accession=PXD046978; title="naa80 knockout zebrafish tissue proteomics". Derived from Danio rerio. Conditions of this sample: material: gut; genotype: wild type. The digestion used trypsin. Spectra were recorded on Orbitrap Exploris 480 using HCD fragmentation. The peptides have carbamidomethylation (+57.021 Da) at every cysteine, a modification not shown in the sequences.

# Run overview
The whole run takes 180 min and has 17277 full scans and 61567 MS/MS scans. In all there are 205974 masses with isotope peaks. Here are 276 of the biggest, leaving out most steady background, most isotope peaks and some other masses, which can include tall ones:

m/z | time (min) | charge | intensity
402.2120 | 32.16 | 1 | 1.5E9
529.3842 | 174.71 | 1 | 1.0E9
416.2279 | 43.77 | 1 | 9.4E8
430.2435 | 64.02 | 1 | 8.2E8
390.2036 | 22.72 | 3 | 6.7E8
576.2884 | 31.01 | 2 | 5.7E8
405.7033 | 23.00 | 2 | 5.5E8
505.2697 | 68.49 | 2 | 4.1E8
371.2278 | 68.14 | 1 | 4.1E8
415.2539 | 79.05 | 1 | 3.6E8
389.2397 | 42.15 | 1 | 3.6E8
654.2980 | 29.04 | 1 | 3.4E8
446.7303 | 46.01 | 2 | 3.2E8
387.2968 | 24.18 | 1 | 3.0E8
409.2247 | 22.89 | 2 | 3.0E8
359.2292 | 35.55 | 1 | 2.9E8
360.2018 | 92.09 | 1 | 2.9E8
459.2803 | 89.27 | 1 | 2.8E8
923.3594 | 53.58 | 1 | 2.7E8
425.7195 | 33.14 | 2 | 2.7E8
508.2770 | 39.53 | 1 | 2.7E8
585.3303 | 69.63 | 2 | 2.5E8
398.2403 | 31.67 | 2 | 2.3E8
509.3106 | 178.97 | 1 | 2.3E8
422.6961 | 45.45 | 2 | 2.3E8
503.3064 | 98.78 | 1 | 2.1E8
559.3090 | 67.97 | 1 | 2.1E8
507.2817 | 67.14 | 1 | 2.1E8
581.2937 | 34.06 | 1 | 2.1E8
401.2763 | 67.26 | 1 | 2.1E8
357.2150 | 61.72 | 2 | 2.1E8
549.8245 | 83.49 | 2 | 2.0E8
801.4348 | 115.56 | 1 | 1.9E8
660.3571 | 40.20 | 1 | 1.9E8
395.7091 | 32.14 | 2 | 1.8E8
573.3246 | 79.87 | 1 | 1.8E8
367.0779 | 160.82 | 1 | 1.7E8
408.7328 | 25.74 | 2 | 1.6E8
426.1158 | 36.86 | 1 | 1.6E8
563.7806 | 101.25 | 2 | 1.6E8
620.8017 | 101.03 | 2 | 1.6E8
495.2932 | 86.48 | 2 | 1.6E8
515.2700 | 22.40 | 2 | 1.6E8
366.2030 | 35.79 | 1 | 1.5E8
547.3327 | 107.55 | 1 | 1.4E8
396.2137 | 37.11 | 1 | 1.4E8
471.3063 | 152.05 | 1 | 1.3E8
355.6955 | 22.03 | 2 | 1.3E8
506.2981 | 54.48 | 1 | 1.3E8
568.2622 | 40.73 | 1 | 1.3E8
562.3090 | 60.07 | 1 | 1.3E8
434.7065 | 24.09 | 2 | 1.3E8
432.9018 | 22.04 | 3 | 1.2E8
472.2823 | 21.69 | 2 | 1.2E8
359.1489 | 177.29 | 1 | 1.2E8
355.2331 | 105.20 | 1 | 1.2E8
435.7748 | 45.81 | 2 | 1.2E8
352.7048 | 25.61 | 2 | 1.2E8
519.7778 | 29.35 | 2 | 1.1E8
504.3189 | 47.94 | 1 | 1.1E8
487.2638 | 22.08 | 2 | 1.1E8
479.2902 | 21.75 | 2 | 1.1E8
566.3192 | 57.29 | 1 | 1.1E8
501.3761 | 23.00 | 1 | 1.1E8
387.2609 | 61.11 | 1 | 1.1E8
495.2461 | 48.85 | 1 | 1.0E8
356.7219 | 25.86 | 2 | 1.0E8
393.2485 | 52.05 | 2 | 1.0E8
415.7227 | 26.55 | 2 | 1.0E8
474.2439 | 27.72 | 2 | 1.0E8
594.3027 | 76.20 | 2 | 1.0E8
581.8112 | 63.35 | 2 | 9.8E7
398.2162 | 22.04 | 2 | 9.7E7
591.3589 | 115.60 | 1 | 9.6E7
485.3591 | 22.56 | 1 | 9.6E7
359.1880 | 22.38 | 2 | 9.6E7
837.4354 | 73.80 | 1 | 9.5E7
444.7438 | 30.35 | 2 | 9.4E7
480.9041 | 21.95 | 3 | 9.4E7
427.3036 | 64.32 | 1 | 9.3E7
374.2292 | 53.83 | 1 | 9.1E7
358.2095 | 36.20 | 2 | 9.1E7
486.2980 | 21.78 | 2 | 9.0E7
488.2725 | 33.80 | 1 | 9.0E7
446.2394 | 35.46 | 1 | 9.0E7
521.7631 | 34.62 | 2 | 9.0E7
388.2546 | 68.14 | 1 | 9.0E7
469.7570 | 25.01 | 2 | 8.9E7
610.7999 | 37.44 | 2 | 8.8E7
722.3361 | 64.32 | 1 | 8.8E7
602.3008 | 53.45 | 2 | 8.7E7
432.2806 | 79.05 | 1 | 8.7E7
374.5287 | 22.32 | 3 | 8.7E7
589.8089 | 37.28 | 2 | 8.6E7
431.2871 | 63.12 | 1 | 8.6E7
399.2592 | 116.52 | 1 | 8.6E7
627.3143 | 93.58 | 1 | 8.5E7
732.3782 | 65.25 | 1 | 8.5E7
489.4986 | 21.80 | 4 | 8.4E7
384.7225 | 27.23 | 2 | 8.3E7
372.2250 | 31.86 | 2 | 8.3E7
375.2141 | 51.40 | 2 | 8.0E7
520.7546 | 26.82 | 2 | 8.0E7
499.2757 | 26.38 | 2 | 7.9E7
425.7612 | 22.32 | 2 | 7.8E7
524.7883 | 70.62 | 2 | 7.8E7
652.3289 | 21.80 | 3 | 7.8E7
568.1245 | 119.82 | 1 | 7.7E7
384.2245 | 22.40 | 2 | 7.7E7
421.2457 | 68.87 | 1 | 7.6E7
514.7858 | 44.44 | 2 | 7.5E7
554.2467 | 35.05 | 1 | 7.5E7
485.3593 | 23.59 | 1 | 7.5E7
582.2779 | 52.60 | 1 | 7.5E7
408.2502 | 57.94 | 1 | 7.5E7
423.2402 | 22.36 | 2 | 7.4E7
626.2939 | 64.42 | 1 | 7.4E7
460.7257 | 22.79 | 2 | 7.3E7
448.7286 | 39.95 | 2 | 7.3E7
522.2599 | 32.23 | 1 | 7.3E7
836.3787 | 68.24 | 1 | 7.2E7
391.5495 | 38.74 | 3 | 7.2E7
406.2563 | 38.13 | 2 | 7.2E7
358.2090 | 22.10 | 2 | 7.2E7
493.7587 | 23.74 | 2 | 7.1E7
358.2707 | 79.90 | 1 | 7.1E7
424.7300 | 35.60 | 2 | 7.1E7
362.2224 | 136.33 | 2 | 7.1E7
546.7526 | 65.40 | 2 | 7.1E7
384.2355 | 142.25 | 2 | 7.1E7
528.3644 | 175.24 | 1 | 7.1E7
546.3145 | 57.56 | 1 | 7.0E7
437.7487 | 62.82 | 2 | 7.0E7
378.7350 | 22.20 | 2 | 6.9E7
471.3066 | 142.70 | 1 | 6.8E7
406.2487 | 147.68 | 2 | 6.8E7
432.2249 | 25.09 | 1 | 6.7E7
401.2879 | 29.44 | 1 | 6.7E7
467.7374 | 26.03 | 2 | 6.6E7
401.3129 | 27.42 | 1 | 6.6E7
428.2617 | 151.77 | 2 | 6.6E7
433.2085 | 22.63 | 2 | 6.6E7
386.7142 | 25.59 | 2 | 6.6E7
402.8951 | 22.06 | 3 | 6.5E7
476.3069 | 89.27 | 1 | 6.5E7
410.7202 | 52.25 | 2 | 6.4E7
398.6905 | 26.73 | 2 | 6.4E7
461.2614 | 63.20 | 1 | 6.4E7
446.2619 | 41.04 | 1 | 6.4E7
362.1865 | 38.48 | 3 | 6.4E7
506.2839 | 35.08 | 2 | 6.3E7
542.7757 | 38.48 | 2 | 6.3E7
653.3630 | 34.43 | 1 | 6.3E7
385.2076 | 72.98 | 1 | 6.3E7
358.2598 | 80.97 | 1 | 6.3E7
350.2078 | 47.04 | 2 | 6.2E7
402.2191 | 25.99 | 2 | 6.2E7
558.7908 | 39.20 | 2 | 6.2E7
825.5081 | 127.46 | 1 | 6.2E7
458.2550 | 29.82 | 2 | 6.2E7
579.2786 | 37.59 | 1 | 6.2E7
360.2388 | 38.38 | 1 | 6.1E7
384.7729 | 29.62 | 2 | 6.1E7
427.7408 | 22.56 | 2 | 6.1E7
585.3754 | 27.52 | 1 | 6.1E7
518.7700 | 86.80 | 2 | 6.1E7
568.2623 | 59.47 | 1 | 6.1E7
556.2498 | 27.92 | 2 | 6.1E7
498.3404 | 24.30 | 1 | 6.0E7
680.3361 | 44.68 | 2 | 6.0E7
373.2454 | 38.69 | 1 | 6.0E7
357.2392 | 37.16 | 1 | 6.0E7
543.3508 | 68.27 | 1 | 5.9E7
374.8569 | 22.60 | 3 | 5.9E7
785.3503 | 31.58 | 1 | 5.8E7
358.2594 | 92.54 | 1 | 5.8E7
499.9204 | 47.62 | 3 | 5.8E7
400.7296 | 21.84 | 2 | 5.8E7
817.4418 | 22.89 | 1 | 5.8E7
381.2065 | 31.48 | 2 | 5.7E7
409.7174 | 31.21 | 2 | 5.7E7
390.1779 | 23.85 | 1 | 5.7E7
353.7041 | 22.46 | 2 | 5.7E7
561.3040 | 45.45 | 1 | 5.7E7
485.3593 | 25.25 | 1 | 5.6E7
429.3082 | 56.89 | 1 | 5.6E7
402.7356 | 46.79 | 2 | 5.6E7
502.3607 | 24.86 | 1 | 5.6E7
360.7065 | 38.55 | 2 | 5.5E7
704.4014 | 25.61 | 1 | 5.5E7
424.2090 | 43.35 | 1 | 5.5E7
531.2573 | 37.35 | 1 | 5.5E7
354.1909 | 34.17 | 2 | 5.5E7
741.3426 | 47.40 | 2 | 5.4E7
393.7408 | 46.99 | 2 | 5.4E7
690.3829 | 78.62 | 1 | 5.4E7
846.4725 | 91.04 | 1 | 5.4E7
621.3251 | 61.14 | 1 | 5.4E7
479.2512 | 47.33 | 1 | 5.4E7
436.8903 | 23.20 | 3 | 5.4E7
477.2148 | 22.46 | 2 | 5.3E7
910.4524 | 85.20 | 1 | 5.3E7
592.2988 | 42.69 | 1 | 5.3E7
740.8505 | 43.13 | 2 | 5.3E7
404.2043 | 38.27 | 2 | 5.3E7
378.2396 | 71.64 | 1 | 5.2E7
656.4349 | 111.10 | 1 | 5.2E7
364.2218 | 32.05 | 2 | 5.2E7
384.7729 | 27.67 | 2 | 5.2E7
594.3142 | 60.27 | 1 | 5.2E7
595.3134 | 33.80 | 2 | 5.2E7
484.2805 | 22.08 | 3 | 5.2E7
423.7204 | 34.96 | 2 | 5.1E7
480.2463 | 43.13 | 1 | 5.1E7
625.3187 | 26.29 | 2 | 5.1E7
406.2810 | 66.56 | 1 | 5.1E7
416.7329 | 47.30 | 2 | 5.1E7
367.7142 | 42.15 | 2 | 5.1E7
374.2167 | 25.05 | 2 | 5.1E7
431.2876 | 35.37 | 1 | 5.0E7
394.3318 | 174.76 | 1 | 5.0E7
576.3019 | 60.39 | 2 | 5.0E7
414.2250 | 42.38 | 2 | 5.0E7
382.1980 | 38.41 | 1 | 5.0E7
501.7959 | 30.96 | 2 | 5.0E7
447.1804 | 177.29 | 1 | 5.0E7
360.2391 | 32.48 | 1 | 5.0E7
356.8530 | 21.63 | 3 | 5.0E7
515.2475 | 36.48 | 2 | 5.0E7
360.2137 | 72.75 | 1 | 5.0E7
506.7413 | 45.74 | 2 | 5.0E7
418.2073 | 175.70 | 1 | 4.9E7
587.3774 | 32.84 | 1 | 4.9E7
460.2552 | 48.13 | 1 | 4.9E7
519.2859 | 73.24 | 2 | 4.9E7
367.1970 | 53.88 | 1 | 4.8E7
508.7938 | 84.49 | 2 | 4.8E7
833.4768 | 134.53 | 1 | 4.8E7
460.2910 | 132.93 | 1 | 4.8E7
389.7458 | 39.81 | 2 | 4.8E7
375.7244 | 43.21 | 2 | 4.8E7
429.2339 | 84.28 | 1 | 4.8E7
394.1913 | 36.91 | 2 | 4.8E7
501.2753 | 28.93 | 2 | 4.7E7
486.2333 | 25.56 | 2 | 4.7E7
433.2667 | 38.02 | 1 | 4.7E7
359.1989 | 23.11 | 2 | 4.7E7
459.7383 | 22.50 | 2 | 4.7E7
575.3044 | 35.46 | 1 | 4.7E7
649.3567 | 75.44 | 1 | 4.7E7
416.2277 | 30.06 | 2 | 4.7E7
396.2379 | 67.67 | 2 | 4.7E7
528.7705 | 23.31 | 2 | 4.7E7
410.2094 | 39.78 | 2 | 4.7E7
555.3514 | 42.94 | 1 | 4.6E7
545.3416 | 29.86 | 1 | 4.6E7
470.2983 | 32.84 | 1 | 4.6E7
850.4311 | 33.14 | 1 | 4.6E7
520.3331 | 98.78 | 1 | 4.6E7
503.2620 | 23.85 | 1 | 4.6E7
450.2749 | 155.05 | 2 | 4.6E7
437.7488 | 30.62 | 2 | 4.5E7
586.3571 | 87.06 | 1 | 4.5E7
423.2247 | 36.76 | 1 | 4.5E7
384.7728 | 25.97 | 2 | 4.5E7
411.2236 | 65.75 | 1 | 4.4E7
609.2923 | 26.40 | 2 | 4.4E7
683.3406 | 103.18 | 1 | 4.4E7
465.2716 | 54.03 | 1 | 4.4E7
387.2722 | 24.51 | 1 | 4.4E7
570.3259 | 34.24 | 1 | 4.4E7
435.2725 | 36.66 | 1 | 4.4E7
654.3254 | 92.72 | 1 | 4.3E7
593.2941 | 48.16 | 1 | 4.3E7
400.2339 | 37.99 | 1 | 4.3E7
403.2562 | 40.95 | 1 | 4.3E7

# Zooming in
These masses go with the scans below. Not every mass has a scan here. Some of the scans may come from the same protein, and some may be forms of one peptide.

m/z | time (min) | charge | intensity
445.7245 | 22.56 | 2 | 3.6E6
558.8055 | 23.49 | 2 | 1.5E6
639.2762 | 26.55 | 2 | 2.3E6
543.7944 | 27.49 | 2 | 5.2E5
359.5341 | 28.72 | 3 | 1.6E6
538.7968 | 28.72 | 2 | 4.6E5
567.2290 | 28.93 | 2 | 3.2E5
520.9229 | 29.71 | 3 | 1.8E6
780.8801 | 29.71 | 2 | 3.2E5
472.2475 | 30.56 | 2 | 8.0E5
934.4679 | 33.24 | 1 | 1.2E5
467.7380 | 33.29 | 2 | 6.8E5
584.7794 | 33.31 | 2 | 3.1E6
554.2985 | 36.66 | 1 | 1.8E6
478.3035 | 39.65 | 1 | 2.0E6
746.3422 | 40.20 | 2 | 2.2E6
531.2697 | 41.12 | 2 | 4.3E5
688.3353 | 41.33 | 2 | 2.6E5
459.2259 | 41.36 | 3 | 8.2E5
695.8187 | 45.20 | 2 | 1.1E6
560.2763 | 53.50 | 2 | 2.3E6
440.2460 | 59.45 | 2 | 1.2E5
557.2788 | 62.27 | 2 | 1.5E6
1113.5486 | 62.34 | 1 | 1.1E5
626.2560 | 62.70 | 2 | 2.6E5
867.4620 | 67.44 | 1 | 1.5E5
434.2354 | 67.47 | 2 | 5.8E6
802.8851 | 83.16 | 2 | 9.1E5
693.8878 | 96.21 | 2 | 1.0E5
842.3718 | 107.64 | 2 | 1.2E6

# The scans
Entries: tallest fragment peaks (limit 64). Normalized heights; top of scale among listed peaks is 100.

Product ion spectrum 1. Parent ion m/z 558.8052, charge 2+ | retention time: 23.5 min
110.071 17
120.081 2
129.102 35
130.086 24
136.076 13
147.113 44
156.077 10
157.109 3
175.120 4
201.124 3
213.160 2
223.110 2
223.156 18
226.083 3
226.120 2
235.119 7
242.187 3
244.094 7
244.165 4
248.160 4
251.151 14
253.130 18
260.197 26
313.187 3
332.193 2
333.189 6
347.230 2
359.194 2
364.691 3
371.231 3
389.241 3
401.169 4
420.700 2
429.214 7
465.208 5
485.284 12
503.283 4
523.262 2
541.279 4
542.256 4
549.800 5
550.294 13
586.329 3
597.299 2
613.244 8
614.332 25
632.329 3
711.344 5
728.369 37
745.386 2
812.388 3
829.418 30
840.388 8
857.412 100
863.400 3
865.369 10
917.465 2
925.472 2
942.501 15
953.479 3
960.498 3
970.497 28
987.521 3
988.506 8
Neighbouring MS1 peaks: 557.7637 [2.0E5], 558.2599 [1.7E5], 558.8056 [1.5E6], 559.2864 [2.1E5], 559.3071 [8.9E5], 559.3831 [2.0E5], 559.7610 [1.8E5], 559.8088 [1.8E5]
Peak annotations:
857.412 → b7+
147.113 → y1+
728.369 → b6+
129.102 → y1-H2O+
829.418 → a7+
970.497 → b8+
260.197 → y2+
614.332 → b5+
130.086 → y1-NH3+
942.501 → a8+
550.294 → precursor-NH3++
485.284 → b4+
840.388 → b7-NH3+
429.214 → b7++
244.094 → EN internal
549.800 → precursor-H2O++
711.344 → b6-NH3+
503.283 → y4+
586.329 → a5+
389.241 → y3+
242.187 → y2-H2O+
371.231 → y3-H2O+
226.083 → EN-H2O internal
632.329 → y5+
201.124 → TV internal
960.498 → y8+
953.479 → b8-NH3+
364.691 → b6++
597.299 → b5-NH3+
420.700 → b7-NH3++
Hits:
1) RQTVENELK (prob. 0.99)
Protein: 14-3-3 protein epsilon (ywhae1, Q7ZW20)

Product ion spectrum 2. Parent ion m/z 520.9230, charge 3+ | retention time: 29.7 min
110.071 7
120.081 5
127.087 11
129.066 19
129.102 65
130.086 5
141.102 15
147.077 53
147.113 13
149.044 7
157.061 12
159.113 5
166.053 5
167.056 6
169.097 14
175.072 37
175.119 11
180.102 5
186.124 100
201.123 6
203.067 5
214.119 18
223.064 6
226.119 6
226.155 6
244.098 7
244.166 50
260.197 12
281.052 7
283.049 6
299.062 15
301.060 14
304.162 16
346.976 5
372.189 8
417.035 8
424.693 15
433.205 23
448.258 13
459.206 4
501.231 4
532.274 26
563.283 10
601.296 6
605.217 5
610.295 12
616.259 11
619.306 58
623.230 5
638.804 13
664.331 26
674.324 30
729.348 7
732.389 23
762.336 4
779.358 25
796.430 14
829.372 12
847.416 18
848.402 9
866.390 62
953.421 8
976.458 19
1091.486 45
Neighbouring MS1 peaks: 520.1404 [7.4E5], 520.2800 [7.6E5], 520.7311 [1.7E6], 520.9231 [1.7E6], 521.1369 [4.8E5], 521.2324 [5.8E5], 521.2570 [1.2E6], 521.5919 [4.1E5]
Peak annotations:
186.124 → a2+
619.306 → y5+
1091.486 → y9+
674.324 → y12++
532.274 → y4+
433.205 → y3+
732.389 → y6+
976.458 → y8+
214.119 → b2+
847.416 → y7+
304.162 → y2+
638.804 → y11++
610.295 → y10++
829.372 → b8+
175.119 → y1+
372.189 → AGKD internal
601.296 → y5-H2O+
Hits:
1) NVAGKDEDLSVEER (prob. 0.99)
Protein: a variant or close relative of 14-3-3 protein epsilon (ywhae1, Q7ZW20)

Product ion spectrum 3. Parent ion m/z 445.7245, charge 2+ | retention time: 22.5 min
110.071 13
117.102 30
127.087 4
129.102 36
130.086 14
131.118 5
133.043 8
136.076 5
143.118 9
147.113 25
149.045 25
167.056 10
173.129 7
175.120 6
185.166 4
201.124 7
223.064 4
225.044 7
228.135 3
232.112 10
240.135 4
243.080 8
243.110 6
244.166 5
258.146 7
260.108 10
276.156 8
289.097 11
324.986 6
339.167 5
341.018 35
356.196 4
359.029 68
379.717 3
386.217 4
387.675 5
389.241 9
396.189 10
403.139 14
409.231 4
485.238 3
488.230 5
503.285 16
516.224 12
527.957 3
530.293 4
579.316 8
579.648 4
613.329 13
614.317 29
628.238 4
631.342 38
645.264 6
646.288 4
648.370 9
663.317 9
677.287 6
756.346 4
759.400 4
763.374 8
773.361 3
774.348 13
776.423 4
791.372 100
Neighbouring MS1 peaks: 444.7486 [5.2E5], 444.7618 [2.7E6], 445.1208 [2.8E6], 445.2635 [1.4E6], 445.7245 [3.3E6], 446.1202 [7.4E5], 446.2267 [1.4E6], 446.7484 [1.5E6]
Peak annotations:
791.372 → y6+
631.342 → y5+
129.102 → y1-H2O+
614.317 → y5-NH3+
147.113 → y1+
503.285 → y4+
130.086 → y1-NH3+
403.139 → CQN internal
613.329 → y5-H2O+
774.348 → y6-NH3+
516.224 → CQNL internal
289.097 → CQ internal
396.189 → y6++
260.108 → b2+
232.112 → a2+
389.241 → y3+
276.156 → y2+
133.043 → Imm-C(cam)
258.146 → y2-H2O+
243.110 → QN internal
387.675 → y6-NH3++
356.196 → QNL internal
228.135 → NL internal
773.361 → y6-H2O+
485.238 → QNLE internal
Hits:
1) VCQNLEK (prob. 0.99)
Protein: Dipeptidyl peptidase 3 (dpp3, Q6DI20)

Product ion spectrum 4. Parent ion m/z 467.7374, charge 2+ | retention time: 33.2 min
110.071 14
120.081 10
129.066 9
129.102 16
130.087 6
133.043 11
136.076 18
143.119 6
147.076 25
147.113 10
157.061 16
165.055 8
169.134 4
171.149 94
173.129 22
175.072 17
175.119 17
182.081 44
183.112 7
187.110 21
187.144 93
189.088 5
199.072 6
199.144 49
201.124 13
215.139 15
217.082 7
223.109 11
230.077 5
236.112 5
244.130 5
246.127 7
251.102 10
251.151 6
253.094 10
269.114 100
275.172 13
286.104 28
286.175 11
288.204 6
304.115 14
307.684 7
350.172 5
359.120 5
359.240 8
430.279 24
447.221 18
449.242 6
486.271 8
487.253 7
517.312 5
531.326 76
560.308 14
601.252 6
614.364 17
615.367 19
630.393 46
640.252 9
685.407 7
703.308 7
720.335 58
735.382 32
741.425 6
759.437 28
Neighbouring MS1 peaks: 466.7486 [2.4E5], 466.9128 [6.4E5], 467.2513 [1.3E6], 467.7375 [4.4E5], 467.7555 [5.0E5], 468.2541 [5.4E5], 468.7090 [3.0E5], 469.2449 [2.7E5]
Peak annotations:
187.144 → a2+
720.335 → y7+
447.221 → y5+
129.102 → y1-H2O+
215.139 → b2+
560.308 → y6+
201.124 → y2-NH3+
275.172 → y3+
133.043 → Imm-C(cam)
147.113 → y1+
703.308 → y7-NH3+
130.087 → y1-NH3+
230.077 → GDG internal
Hits:
1) TICLGDGAK (prob. 0.85)
2) something else (prob. 0.15)
Protein: Nucleophosmin/nucleoplasmin, 3 (npm3, Q5BLA5)

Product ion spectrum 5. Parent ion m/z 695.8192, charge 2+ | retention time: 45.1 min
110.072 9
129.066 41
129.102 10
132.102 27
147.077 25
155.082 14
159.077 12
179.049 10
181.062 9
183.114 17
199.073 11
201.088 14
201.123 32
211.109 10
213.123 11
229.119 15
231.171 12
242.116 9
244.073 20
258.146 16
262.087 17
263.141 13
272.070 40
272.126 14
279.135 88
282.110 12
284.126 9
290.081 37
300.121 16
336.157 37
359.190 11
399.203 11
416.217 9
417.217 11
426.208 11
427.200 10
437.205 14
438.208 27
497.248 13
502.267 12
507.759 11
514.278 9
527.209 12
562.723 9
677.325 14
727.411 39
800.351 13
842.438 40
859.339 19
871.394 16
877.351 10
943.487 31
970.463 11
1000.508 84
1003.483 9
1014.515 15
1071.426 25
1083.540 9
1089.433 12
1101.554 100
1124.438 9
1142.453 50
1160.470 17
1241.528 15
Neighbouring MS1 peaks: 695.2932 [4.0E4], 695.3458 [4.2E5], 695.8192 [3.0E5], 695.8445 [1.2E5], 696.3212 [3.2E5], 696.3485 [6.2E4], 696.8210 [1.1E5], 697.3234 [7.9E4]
Peak annotations:
1101.554 → y11+
1000.508 → y10+
1142.453 → b11-H2O+
272.070 → b2-H2O+
842.438 → y8+
727.411 → y7+
290.081 → b2+
943.487 → y9+
132.102 → y1+
1071.426 → b10-H2O+
859.339 → b8-H2O+
1160.470 → b11+
262.087 → a2+
1241.528 → b12-H2O+
1089.433 → b10+
159.077 → TG internal
231.171 → y2+
426.208 → DGRP internal
877.351 → b8+
284.126 → PDA internal
1083.540 → y11-H2O+
Hits:
1) ECTGTDGRPDAVI (prob. 0.99)
Protein: Dipeptidyl peptidase 3 (dpp3, Q6DI20)

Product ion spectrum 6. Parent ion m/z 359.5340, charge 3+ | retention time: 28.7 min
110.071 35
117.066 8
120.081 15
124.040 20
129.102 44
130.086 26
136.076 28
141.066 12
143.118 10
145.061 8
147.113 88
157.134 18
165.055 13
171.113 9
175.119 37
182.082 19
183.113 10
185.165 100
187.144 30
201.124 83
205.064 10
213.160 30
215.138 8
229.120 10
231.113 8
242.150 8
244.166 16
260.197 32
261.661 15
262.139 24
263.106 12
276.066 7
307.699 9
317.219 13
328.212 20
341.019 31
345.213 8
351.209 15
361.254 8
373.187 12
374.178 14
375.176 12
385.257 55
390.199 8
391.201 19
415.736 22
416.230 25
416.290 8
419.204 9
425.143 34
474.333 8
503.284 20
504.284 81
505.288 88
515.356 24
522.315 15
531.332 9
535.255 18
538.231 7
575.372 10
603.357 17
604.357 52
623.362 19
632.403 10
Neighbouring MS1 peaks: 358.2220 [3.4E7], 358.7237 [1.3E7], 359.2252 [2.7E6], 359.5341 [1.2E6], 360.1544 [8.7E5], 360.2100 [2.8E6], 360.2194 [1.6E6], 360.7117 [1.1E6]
Peak annotations:
505.288 → y4-NH3+
201.124 → a2+
385.257 → y3+
175.119 → y1+
110.071 → Imm-H
416.230 → y7-NH3++
415.736 → y7-H2O++
623.362 → y5+
522.315 → y4+
261.661 → y4++
229.120 → b2+
Hits:
1) DLQPTHPIR (prob. 0.98)
Protein: 14-3-3 protein epsilon (ywhae1, Q7ZW20)

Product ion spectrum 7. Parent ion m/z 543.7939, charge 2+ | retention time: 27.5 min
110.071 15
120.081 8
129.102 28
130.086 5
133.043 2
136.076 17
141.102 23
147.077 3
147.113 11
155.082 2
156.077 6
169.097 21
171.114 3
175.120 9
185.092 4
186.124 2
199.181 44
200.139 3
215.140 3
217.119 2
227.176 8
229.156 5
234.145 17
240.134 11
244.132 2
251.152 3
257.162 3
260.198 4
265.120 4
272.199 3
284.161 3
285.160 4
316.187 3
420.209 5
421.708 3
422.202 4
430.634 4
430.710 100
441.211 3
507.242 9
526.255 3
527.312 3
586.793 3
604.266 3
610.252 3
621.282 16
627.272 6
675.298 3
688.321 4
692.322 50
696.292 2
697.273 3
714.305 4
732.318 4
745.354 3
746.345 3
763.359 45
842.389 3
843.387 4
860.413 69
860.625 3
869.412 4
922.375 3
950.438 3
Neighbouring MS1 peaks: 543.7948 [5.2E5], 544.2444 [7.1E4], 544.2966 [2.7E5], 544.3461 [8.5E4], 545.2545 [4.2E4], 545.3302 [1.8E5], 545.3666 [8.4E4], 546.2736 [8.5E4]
Peak annotations:
430.710 → y9++
860.413 → y9+
692.322 → y7+
763.359 → y8+
199.181 → a2+
129.102 → y1-H2O+
141.102 → PA-CO internal
169.097 → PA internal
234.145 → y2+
621.282 → y6+
147.113 → y1+
240.134 → PAA internal
507.242 → y5+
227.176 → b2+
130.086 → y1-NH3+
420.209 → y4+
843.387 → y9-NH3+
745.354 → y8-H2O+
421.708 → y9-H2O++
675.298 → y7-NH3+
441.211 → PAANS internal
217.119 → y2-NH3+
Hits:
1) LIPAANSGESK (prob. 0.99)
Protein: 14-3-3 protein epsilon (ywhae1, Q7ZW20)

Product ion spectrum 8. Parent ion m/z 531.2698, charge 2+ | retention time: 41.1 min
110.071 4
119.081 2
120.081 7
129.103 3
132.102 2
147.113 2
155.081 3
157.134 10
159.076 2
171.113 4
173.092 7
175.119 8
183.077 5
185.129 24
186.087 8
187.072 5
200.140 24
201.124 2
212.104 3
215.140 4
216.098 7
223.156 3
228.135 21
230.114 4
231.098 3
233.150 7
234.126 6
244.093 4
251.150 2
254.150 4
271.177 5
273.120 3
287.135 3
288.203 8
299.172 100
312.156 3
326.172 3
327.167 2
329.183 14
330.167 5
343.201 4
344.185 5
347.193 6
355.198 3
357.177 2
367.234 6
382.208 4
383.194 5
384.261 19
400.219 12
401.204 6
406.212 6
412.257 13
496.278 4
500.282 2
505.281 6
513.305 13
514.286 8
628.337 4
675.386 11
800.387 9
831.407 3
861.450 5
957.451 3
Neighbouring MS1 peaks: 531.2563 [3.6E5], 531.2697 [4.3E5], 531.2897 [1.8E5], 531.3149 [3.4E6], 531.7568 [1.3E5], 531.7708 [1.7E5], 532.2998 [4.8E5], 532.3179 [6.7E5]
Peak annotations:
675.386 → y6+
173.092 → a2+
406.212 → y3+
505.281 → y4+
861.450 → y8+
183.077 → b2-H2O+
230.114 → a3+
129.103 → y1-H2O+
147.113 → y1+
Hits:
1) EAGEGLVCVK (prob. 0.85)
2) something else (prob. 0.15)
Protein: Dipeptidyl peptidase 3 (dpp3, Q6DI20)

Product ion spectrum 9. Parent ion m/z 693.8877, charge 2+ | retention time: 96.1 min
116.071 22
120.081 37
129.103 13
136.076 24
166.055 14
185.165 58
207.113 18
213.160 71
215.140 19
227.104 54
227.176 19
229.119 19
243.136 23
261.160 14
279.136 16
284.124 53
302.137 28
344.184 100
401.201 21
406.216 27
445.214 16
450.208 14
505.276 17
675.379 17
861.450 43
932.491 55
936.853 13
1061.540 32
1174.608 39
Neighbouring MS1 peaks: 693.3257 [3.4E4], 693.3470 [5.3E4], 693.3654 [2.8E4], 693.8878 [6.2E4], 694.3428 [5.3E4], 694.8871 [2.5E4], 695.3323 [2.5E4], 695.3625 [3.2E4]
Compared with scan 8, this peptide measures about 325.24 Da heavier. Shared peaks include scan 8's y3+, y4+, y6+ and y8+.
Peak annotations:
213.160 → b2+
185.165 → a2+
932.491 → y9+
861.450 → y8+
1174.608 → y11+
1061.540 → y10+
406.216 → y3+
243.136 → LE internal
215.140 → LE-CO internal
227.176 → LL internal
675.379 → y6+
505.276 → y4+
129.103 → y1-H2O+
Hits:
1) VLLEAGEGLVCVK (prob. 0.99)
Protein: Dipeptidyl peptidase 3 (dpp3, Q6DI20)

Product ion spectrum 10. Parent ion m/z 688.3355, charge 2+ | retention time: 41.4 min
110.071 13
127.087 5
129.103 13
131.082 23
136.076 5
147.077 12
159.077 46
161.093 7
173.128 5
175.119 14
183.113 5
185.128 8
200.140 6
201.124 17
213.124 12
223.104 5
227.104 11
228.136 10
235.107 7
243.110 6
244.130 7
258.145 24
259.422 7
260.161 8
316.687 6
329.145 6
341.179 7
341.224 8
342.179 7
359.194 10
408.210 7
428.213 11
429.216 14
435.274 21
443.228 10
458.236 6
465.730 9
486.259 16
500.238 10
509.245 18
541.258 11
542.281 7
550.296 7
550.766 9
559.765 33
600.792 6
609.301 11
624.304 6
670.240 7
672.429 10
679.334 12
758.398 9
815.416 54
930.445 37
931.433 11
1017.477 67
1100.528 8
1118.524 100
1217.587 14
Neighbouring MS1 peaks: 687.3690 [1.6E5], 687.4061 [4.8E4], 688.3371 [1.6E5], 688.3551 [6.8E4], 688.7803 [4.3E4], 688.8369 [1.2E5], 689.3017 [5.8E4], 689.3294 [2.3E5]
Peak annotations:
1118.524 → y10+
1017.477 → y9+
815.416 → y7+
159.077 → b2+
930.445 → y8+
559.765 → y10++
258.145 → b3+
131.082 → a2+
435.274 → y3+
509.245 → y9++
201.124 → VT internal
175.119 → y1+
1217.587 → y11+
110.071 → Imm-H
679.334 → precursor-H2O++
609.301 → y11++
428.213 → b5-H2O+
359.194 → b4+
500.238 → y9-H2O++
465.730 → y8++
758.398 → y6+
550.766 → y10-H2O++
1100.528 → y10-H2O+
408.210 → y7++
550.296 → y4+
341.179 → b4-H2O+
600.792 → y11-NH3++
183.113 → VT-H2O internal
173.128 → VT-CO internal
Hits:
1) SAVTSDGAHDFLR (prob. 0.99)
Protein: Dipeptidyl peptidase 3 (dpp3, Q6DI20)

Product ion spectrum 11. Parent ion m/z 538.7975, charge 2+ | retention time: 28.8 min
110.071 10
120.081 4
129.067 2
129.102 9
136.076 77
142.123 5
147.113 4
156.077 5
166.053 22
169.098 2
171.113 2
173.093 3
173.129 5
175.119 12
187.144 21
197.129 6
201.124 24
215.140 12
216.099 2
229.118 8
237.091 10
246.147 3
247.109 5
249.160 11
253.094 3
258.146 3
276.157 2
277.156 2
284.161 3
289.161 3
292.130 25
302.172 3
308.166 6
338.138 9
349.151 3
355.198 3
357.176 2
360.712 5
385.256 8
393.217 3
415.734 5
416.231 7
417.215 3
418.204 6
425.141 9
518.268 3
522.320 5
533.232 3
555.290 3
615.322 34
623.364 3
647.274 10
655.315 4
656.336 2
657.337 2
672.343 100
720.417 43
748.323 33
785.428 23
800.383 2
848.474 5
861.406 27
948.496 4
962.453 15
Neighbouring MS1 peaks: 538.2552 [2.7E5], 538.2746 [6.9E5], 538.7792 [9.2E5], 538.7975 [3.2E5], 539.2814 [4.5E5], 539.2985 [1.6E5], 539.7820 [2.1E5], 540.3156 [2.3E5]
The same neutral mass as scan 6, at another charge and at about the same time. Recurring here: scan 6's b2+, y1+, y3+, y4+ and y5+.
Peak annotations:
720.417 → y6+
201.124 → a2+
175.119 → y1+
110.071 → Imm-H
385.256 → y3+
229.118 → b2+
416.231 → y7-NH3++
415.734 → y7-H2O++
360.712 → y6++
848.474 → y7+
522.320 → y4+
623.364 → y5+
357.176 → b3+
Hits:
1) DLQPTHPIR (prob. 0.99)
Protein: 14-3-3 protein epsilon (ywhae1, Q7ZW20)

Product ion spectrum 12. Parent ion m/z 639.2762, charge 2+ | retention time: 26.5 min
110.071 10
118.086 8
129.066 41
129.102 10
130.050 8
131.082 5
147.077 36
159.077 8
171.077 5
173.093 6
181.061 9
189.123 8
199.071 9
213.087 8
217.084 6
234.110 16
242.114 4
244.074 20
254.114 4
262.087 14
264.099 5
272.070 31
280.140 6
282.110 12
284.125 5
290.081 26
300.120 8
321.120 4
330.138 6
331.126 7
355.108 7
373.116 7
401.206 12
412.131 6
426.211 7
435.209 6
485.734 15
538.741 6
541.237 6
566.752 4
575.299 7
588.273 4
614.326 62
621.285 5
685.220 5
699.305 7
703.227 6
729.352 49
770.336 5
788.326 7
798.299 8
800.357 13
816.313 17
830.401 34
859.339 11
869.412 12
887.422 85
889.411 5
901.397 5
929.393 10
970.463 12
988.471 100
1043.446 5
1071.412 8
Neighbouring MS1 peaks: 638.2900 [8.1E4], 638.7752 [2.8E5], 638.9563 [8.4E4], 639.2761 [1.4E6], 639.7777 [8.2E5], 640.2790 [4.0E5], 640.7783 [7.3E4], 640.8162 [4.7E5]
Compared with scan 5, the neutral mass is about 113.09 Da lighter. The peaks in common include scan 5's b2+. Shifted by that mass: scan 5's y2+ to 118.086 (y1+ here), y7+ to 614.326 (y6+ here), y8+ to 729.352 (y7+ here), y9+ to 830.401 (y8+ here), y10+ to 887.422 (y9+ here).
Peak annotations:
988.471 → y10+
887.422 → y9+
614.326 → y6+
729.352 → y7+
830.401 → y8+
272.070 → b2-H2O+
290.081 → b2+
485.734 → y10-H2O++
262.087 → a2+
869.412 → y9-H2O+
401.206 → y4+
970.463 → y10-H2O+
859.339 → b8-H2O+
199.071 → TD-H2O internal
1071.412 → b10-H2O+
159.077 → TG internal
189.123 → y2+
118.086 → y1+
213.087 → PD internal
373.116 → b3-H2O+
331.126 → GTDG internal
426.211 → DGRP internal
435.209 → y9-H2O++
217.084 → TD internal
131.082 → TG-CO internal
284.125 → PDA internal
Hits:
1) ECTGTDGRPDAV (prob. 0.99)
Protein: Dipeptidyl peptidase 3 (dpp3, Q6DI20)

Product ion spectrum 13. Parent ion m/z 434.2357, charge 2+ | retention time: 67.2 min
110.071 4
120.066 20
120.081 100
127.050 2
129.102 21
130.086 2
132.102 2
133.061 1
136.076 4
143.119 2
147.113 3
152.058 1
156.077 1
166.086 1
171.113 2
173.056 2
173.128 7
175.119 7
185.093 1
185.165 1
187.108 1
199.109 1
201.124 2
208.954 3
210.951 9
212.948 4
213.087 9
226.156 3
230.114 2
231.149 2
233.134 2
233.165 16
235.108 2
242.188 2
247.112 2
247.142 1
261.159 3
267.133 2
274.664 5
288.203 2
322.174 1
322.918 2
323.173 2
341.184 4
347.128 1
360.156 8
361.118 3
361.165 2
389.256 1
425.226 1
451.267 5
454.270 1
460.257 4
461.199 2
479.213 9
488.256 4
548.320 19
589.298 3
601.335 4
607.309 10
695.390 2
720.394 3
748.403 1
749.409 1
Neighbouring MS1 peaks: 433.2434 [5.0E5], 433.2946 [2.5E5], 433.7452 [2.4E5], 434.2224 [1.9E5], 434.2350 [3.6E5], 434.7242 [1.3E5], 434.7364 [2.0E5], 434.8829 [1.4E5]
Peak annotations:
120.081 → Imm-F
120.066 → y1+
233.165 → a2+
607.309 → y5+
213.087 → PD internal
479.213 → y4+
360.156 → PDF internal
341.184 → KPD internal
601.335 → b5+
226.156 → KP internal
720.394 → y6+
589.298 → y5-H2O+
261.159 → b2+
267.133 → y2+
242.188 → LK internal
461.199 → y4-H2O+
185.093 → PD-CO internal
425.226 → precursor-H2O++
389.256 → b3+
748.403 → b6+
Hits:
1) FLKPDFT (prob. 0.95)
Protein: Dipeptidyl peptidase 3 (dpp3, Q6DI20)

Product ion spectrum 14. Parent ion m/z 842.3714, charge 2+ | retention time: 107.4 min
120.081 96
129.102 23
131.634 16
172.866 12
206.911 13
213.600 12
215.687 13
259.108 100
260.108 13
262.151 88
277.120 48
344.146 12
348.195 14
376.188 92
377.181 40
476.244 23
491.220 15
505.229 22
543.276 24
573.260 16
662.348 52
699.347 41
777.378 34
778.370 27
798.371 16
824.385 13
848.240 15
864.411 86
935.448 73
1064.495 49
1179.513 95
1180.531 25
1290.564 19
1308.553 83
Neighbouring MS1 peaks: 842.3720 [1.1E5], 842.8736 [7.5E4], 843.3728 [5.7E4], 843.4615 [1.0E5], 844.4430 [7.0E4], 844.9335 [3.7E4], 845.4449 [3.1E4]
Peak annotations:
259.108 → b2-H2O+
120.081 → Imm-F
1179.513 → y11+
376.188 → b3+
262.151 → y2+
864.411 → y8+
1308.553 → y12+
935.448 → y9+
662.348 → y6+
1064.495 → y10+
277.120 → b2+
377.181 → y3+
777.378 → y7+
476.244 → y4+
505.229 → b4+
1290.564 → y12-H2O+
348.195 → a3+
344.146 → VED internal
Hits:
1) [Acetyl]-SFVEDEASDSVVDSR (prob. 0.99)
Protein: Nucleophosmin/nucleoplasmin, 3 (npm3, Q5BLA5)

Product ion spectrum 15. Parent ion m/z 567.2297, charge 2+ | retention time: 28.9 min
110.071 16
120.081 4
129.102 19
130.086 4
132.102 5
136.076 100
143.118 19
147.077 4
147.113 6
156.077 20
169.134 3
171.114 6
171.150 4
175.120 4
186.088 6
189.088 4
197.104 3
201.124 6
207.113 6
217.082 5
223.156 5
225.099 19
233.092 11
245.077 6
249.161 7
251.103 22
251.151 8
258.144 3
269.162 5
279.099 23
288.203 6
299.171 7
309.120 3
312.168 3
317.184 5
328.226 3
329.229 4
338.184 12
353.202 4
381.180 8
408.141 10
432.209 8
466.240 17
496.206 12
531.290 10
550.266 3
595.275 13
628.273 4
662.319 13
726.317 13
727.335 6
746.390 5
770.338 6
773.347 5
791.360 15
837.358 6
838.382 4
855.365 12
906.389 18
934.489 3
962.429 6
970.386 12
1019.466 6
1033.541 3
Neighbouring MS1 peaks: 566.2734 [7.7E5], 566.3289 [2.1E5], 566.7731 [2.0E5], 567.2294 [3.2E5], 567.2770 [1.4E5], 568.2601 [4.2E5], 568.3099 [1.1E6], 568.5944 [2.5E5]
Peak annotations:
136.076 → Imm-Y
279.099 → b2+
251.103 → a2+
129.102 → y1-H2O+
906.389 → y8-CH4SO+
791.360 → y7-CH4SO+
595.275 → y5+
662.319 → y6-CH4SO+
726.317 → y6+
496.206 → y4+
855.365 → y7+
970.386 → y8+
408.141 → b3+
381.180 → y3+
432.209 → y4-CH4SO+
147.113 → y1+
837.358 → y7-H2O+
317.184 → y3-CH4SO+
130.086 → y1-NH3+
Hits:
1) YDEMVDSM[Oxidation]K (prob. 0.99)
Protein: 14-3-3 protein epsilon (ywhae1, Q7ZW20)

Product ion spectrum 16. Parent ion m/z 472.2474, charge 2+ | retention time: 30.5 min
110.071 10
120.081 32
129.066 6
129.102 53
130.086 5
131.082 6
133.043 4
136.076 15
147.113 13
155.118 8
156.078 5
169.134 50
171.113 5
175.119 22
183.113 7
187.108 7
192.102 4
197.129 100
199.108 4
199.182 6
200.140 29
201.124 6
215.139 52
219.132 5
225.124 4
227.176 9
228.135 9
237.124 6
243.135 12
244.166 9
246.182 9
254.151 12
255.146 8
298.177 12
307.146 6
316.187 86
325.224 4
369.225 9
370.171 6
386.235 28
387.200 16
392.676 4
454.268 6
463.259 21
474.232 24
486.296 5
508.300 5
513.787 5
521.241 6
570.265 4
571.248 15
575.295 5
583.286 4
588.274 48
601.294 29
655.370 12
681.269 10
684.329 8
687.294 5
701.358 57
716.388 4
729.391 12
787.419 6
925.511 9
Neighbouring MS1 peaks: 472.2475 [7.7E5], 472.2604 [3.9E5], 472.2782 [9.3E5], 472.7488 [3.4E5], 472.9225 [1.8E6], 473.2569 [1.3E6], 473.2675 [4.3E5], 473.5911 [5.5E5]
Peak annotations:
701.358 → y6+
215.139 → a2+
588.274 → y5+
474.232 → y4+
175.119 → y1+
387.200 → y3+
571.248 → y5-NH3+
243.135 → b2+
684.329 → y6-NH3+
370.171 → y3-NH3+
225.124 → b2-H2O+
570.265 → y5-H2O+
Hits:
1) EILNSPDR (prob. 0.99)
Protein: 14-3-3 protein epsilon (ywhae1, Q7ZW20)

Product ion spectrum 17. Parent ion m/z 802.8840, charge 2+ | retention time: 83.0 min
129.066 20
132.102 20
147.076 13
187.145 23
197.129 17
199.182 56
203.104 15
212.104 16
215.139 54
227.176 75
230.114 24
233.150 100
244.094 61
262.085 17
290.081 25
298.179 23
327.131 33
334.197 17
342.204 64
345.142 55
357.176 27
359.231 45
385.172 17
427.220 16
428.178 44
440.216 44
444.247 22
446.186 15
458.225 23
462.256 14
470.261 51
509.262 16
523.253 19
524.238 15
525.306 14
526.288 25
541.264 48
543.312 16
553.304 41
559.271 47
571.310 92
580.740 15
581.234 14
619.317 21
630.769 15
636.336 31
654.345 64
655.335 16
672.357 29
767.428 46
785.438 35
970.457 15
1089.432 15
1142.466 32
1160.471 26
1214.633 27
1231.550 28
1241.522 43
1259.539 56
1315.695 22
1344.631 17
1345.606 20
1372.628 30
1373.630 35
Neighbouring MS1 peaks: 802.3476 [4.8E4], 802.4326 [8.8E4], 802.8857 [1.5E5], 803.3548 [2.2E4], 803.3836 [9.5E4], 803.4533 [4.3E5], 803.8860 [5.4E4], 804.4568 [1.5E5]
Compared with scan 5, the neutral mass is about 214.13 Da heavier. The peaks in common include scan 5's b2+, b10+, b11+ and y1+. Moved by the same mass: that scan's y10+ to 1214.633 (y12+ here), y11+ to 1315.695 (y13+ here).
Peak annotations:
233.150 → y2+
1259.539 → b12+
215.139 → y2-H2O+
1241.522 → b12-H2O+
1373.630 → b13+ isotope
1142.466 → b11-H2O+
1372.628 → b13+
1231.550 → a12+
1214.633 → y12+
1160.471 → b11+
290.081 → b2+
1315.695 → y13+
132.102 → y1+
1344.631 → a13+
262.085 → a2+
580.740 → b11++
1089.432 → b10+
Hits:
1) ECTGTDGRPDAVITL (prob. 0.99)
Protein: Dipeptidyl peptidase 3 (dpp3, Q6DI20)

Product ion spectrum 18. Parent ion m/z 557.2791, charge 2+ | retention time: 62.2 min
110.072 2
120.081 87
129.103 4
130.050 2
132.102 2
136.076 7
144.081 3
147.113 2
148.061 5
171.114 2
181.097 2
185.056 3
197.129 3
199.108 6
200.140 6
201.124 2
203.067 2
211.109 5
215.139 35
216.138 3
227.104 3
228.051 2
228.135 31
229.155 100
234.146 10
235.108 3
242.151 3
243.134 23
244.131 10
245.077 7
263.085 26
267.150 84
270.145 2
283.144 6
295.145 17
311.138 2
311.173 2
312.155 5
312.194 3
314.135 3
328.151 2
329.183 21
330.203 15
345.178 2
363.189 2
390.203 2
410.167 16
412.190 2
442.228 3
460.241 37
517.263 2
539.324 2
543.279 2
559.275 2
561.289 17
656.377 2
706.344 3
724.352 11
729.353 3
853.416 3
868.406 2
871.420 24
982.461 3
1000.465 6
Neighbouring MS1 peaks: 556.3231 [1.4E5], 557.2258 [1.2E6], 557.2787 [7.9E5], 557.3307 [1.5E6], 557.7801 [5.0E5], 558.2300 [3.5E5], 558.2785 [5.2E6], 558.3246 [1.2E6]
Peak annotations:
120.081 → Imm-F
460.241 → y4+
215.139 → a2+
871.420 → y7+
243.134 → b2+
561.289 → y5+
724.352 → y6+
234.146 → y2+
136.076 → Imm-Y
1000.465 → y8+
129.103 → y1-H2O+
314.135 → PES internal
982.461 → y8-H2O+
442.228 → y4-H2O+
706.344 → y6-H2O+
853.416 → y7-H2O+
543.279 → y5-H2O+
147.113 → y1+
363.189 → y3+
412.190 → FYT internal
345.178 → y3-H2O+
328.151 → TPE internal
390.203 → b3+
Hits:
1) LEFYTPESK (prob. 0.99)
Protein: Dipeptidyl peptidase 3 (dpp3, Q6DI20)

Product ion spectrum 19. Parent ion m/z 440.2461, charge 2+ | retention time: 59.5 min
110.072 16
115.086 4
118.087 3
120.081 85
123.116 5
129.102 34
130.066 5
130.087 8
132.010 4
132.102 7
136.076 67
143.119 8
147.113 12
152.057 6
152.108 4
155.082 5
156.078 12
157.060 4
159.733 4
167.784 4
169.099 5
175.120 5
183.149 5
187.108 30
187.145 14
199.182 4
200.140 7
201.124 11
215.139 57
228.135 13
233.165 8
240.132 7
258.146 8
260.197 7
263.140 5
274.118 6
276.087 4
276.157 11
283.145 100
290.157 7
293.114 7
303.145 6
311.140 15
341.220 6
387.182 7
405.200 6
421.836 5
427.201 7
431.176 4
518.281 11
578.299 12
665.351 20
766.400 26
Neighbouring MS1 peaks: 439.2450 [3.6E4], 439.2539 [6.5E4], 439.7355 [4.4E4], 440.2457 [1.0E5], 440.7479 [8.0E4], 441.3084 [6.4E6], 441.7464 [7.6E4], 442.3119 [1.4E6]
Peak annotations:
120.081 → Imm-F
215.139 → b2+
129.102 → y1-H2O+
766.400 → y6+
665.351 → y5+
187.145 → a2+
147.113 → y1+
518.281 → y4+
276.157 → y2+
130.087 → y1-NH3+
258.146 → y2-H2O+
405.200 → y3+
Hits:
1) LTFLEEK (prob. 0.99)
Protein: Dipeptidyl peptidase 3 (dpp3, Q6DI20)

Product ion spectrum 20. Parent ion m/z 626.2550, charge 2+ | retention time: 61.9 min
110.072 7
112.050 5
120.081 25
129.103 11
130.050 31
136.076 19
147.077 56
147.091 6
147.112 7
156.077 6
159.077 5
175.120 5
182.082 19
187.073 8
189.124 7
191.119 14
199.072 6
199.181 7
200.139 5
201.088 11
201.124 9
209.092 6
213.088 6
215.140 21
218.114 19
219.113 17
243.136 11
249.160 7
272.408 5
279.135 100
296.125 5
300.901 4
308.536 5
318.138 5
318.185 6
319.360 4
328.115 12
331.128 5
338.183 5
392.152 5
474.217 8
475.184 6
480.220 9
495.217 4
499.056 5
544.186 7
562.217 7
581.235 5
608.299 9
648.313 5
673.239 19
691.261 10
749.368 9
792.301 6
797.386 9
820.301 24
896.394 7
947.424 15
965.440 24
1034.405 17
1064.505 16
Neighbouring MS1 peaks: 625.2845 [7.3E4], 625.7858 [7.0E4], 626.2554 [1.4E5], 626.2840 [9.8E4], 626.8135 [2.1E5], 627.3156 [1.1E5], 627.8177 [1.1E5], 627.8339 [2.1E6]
Peak annotations:
147.077 → y1+
130.050 → y1-NH3+
120.081 → Imm-F
820.301 → b7+
218.114 → y2+
1034.405 → b9+
328.115 → PDD internal
201.088 → y2-NH3+
691.261 → b6+
562.217 → b5+
544.186 → PDDSE internal
475.184 → b4+
Hits:
1) FPDDSEEVDAQ (prob. 0.99)
Protein: Dipeptidyl peptidase 3 (dpp3, Q6DI20)

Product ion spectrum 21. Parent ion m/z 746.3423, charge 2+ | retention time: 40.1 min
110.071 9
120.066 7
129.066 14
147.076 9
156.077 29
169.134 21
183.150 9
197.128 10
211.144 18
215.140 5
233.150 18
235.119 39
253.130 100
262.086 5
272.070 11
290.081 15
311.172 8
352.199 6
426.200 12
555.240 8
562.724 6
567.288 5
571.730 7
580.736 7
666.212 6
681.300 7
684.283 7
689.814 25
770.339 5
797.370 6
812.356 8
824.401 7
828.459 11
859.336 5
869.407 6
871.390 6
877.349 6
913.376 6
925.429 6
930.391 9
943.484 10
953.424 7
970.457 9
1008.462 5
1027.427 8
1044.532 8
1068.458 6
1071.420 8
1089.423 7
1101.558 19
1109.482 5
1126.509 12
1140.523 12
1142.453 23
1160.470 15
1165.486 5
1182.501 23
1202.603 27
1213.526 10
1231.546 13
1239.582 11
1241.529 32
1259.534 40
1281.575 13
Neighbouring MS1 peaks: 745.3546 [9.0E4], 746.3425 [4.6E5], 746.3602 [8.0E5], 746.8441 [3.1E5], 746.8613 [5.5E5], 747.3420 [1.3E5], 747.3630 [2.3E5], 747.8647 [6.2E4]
Against scan 5, this peptide measures about 101.05 Da heavier. The peaks in common include scan 5's b2+, b8+, b10+ and b11+. Moved by the same mass: that scan's y1+ to 233.150 (y2+ here), y7+ to 828.459 (y8+ here), y8+ to 943.484 (y9+ here), y9+ to 1044.532 (y10+ here), y10+ to 1101.558 (y11+ here).
Peak annotations:
1259.534 → b12+
1241.529 → b12-H2O+
1202.603 → y12+
1142.453 → b11-H2O+
1101.558 → y11+
233.150 → y2+
1160.470 → b11+
290.081 → b2+
1231.546 → a12+
828.459 → y8+
272.070 → b2-H2O+
943.484 → y9+
1071.420 → b10-H2O+
1044.532 → y10+
580.736 → b11++
120.066 → y1+
571.730 → b11-H2O++
1089.423 → b10+
877.349 → b8+
859.336 → b8-H2O+
215.140 → y2-H2O+
262.086 → a2+
Hits:
1) ECTGTDGRPDAVIT (prob. 0.99)
Protein: Dipeptidyl peptidase 3 (dpp3, Q6DI20)

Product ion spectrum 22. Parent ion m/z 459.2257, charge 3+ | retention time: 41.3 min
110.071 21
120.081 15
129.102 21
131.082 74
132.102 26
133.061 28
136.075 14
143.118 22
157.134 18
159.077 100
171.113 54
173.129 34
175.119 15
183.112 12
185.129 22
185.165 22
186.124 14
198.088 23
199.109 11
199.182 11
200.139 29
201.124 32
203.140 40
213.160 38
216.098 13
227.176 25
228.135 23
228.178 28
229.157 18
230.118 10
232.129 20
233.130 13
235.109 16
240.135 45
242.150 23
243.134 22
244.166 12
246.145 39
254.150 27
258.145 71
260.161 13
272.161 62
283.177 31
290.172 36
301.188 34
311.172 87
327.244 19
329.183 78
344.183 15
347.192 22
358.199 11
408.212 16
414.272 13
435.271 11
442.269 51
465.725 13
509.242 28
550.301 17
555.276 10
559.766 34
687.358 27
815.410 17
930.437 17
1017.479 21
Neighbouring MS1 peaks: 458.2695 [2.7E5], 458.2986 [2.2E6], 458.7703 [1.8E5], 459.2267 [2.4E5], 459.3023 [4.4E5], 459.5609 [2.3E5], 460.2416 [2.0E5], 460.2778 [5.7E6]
The same neutral mass as scan 10, at another charge and at about the same time. The peaks in common include that scan's y4+, y7+, y7++, y8+, y8++, y9+, y9++ and y10++.
Peak annotations:
159.077 → b2+
131.082 → a2+
258.145 → b3+
272.161 → AVT internal
240.135 → b3-H2O+
559.766 → y10++
509.242 → y9++
254.150 → AVT-H2O internal
687.358 → y5+
110.071 → Imm-H
1017.479 → y9+
550.301 → y4+
815.410 → y7+
930.437 → y8+
408.212 → y7++
120.081 → Imm-F
175.119 → y1+
344.183 → y5++
465.725 → y8++
435.271 → y3+
Hits:
1) SAVTSDGAHDFLR (prob. 0.99)
Protein: Dipeptidyl peptidase 3 (dpp3, Q6DI20)

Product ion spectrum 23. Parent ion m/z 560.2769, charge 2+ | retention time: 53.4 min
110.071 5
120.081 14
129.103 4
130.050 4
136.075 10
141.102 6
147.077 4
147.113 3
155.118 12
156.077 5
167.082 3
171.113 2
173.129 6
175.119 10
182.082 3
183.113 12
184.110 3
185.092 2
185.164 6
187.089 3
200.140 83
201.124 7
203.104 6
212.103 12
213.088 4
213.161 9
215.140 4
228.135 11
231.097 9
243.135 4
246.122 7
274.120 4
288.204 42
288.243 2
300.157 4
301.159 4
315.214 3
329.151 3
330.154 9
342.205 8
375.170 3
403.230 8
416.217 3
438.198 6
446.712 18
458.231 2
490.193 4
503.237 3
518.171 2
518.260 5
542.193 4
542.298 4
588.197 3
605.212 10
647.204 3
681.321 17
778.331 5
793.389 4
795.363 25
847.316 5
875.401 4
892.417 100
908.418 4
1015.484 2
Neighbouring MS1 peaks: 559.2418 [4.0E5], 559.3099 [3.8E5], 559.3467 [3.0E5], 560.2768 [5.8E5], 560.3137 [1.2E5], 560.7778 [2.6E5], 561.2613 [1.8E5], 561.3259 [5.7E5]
Peak annotations:
892.417 → y7+
200.140 → a2+
288.204 → y2+
795.363 → y6+
446.712 → y7++
681.321 → y5+
212.103 → PN internal
228.135 → b2+
175.119 → y1+
136.075 → Imm-Y
403.230 → y3+
438.198 → y7-NH3++
778.331 → y6-NH3+
518.260 → y4+
490.193 → PNYD internal
375.170 → PNY internal
184.110 → PN-CO internal
Hits:
1) NIPNYDDIR (prob. 0.99)
Protein: Dipeptidyl peptidase 3 (dpp3, Q6DI20)

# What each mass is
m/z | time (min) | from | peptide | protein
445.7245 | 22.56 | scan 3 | VCQNLEK | dpp3
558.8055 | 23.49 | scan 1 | RQTVENELK | ywhae1
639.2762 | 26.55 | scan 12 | ECTGTDGRPDAV | dpp3
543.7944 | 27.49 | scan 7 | LIPAANSGESK | ywhae1
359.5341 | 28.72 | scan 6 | DLQPTHPIR | ywhae1
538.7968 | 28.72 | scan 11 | DLQPTHPIR | ywhae1
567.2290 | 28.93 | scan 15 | YDEMVDSM[Oxidation]K | ywhae1
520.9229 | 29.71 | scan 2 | NVAGKDEDLSVEER | a variant or close relative of ywhae1
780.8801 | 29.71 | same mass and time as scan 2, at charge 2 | NVAGKDEDLSVEER | a variant or close relative of ywhae1
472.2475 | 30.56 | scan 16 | EILNSPDR | ywhae1
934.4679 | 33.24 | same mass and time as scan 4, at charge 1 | TICLGDGAK | npm3
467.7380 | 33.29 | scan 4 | TICLGDGAK | npm3
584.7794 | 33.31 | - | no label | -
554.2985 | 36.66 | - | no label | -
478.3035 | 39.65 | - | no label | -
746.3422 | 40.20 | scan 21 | ECTGTDGRPDAVIT | dpp3
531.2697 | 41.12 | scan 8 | EAGEGLVCVK | dpp3
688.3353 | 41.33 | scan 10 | SAVTSDGAHDFLR | dpp3
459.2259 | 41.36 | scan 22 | SAVTSDGAHDFLR | dpp3
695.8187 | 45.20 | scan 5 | ECTGTDGRPDAVI | dpp3
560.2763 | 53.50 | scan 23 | NIPNYDDIR | dpp3
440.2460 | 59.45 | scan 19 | LTFLEEK | dpp3
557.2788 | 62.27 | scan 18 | LEFYTPESK | dpp3
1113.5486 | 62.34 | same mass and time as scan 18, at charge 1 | LEFYTPESK | dpp3
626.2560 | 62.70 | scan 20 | FPDDSEEVDAQ | dpp3
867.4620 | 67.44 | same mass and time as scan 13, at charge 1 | FLKPDFT | dpp3
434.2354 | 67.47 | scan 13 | FLKPDFT | dpp3
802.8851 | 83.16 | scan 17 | ECTGTDGRPDAVITL | dpp3
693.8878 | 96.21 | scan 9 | VLLEAGEGLVCVK | dpp3
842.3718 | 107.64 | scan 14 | [Acetyl]-SFVEDEASDSVVDSR | npm3

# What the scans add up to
- Scans 1, 2, 6, 7, 11, 15 and 16: 6 peptides of 14-3-3 protein epsilon (ywhae1, Q7ZW20) or of its close relatives.
- Scans 3, 5, 8, 9, 10, 12, 13, 17, 18, 19, 20, 21, 22 and 23: 13 peptides of Dipeptidyl peptidase 3 (dpp3, Q6DI20). These scans cover residues 258-264, 368-374, 391-399, 424-430, 554-562, 578-605, 645-657 and 704-714 of its 727 residues.
- Scans 4 and 14: 2 peptides of Nucleophosmin/nucleoplasmin, 3 (npm3, Q5BLA5). These scans cover residues 2-16 and 53-61 of its 163 residues.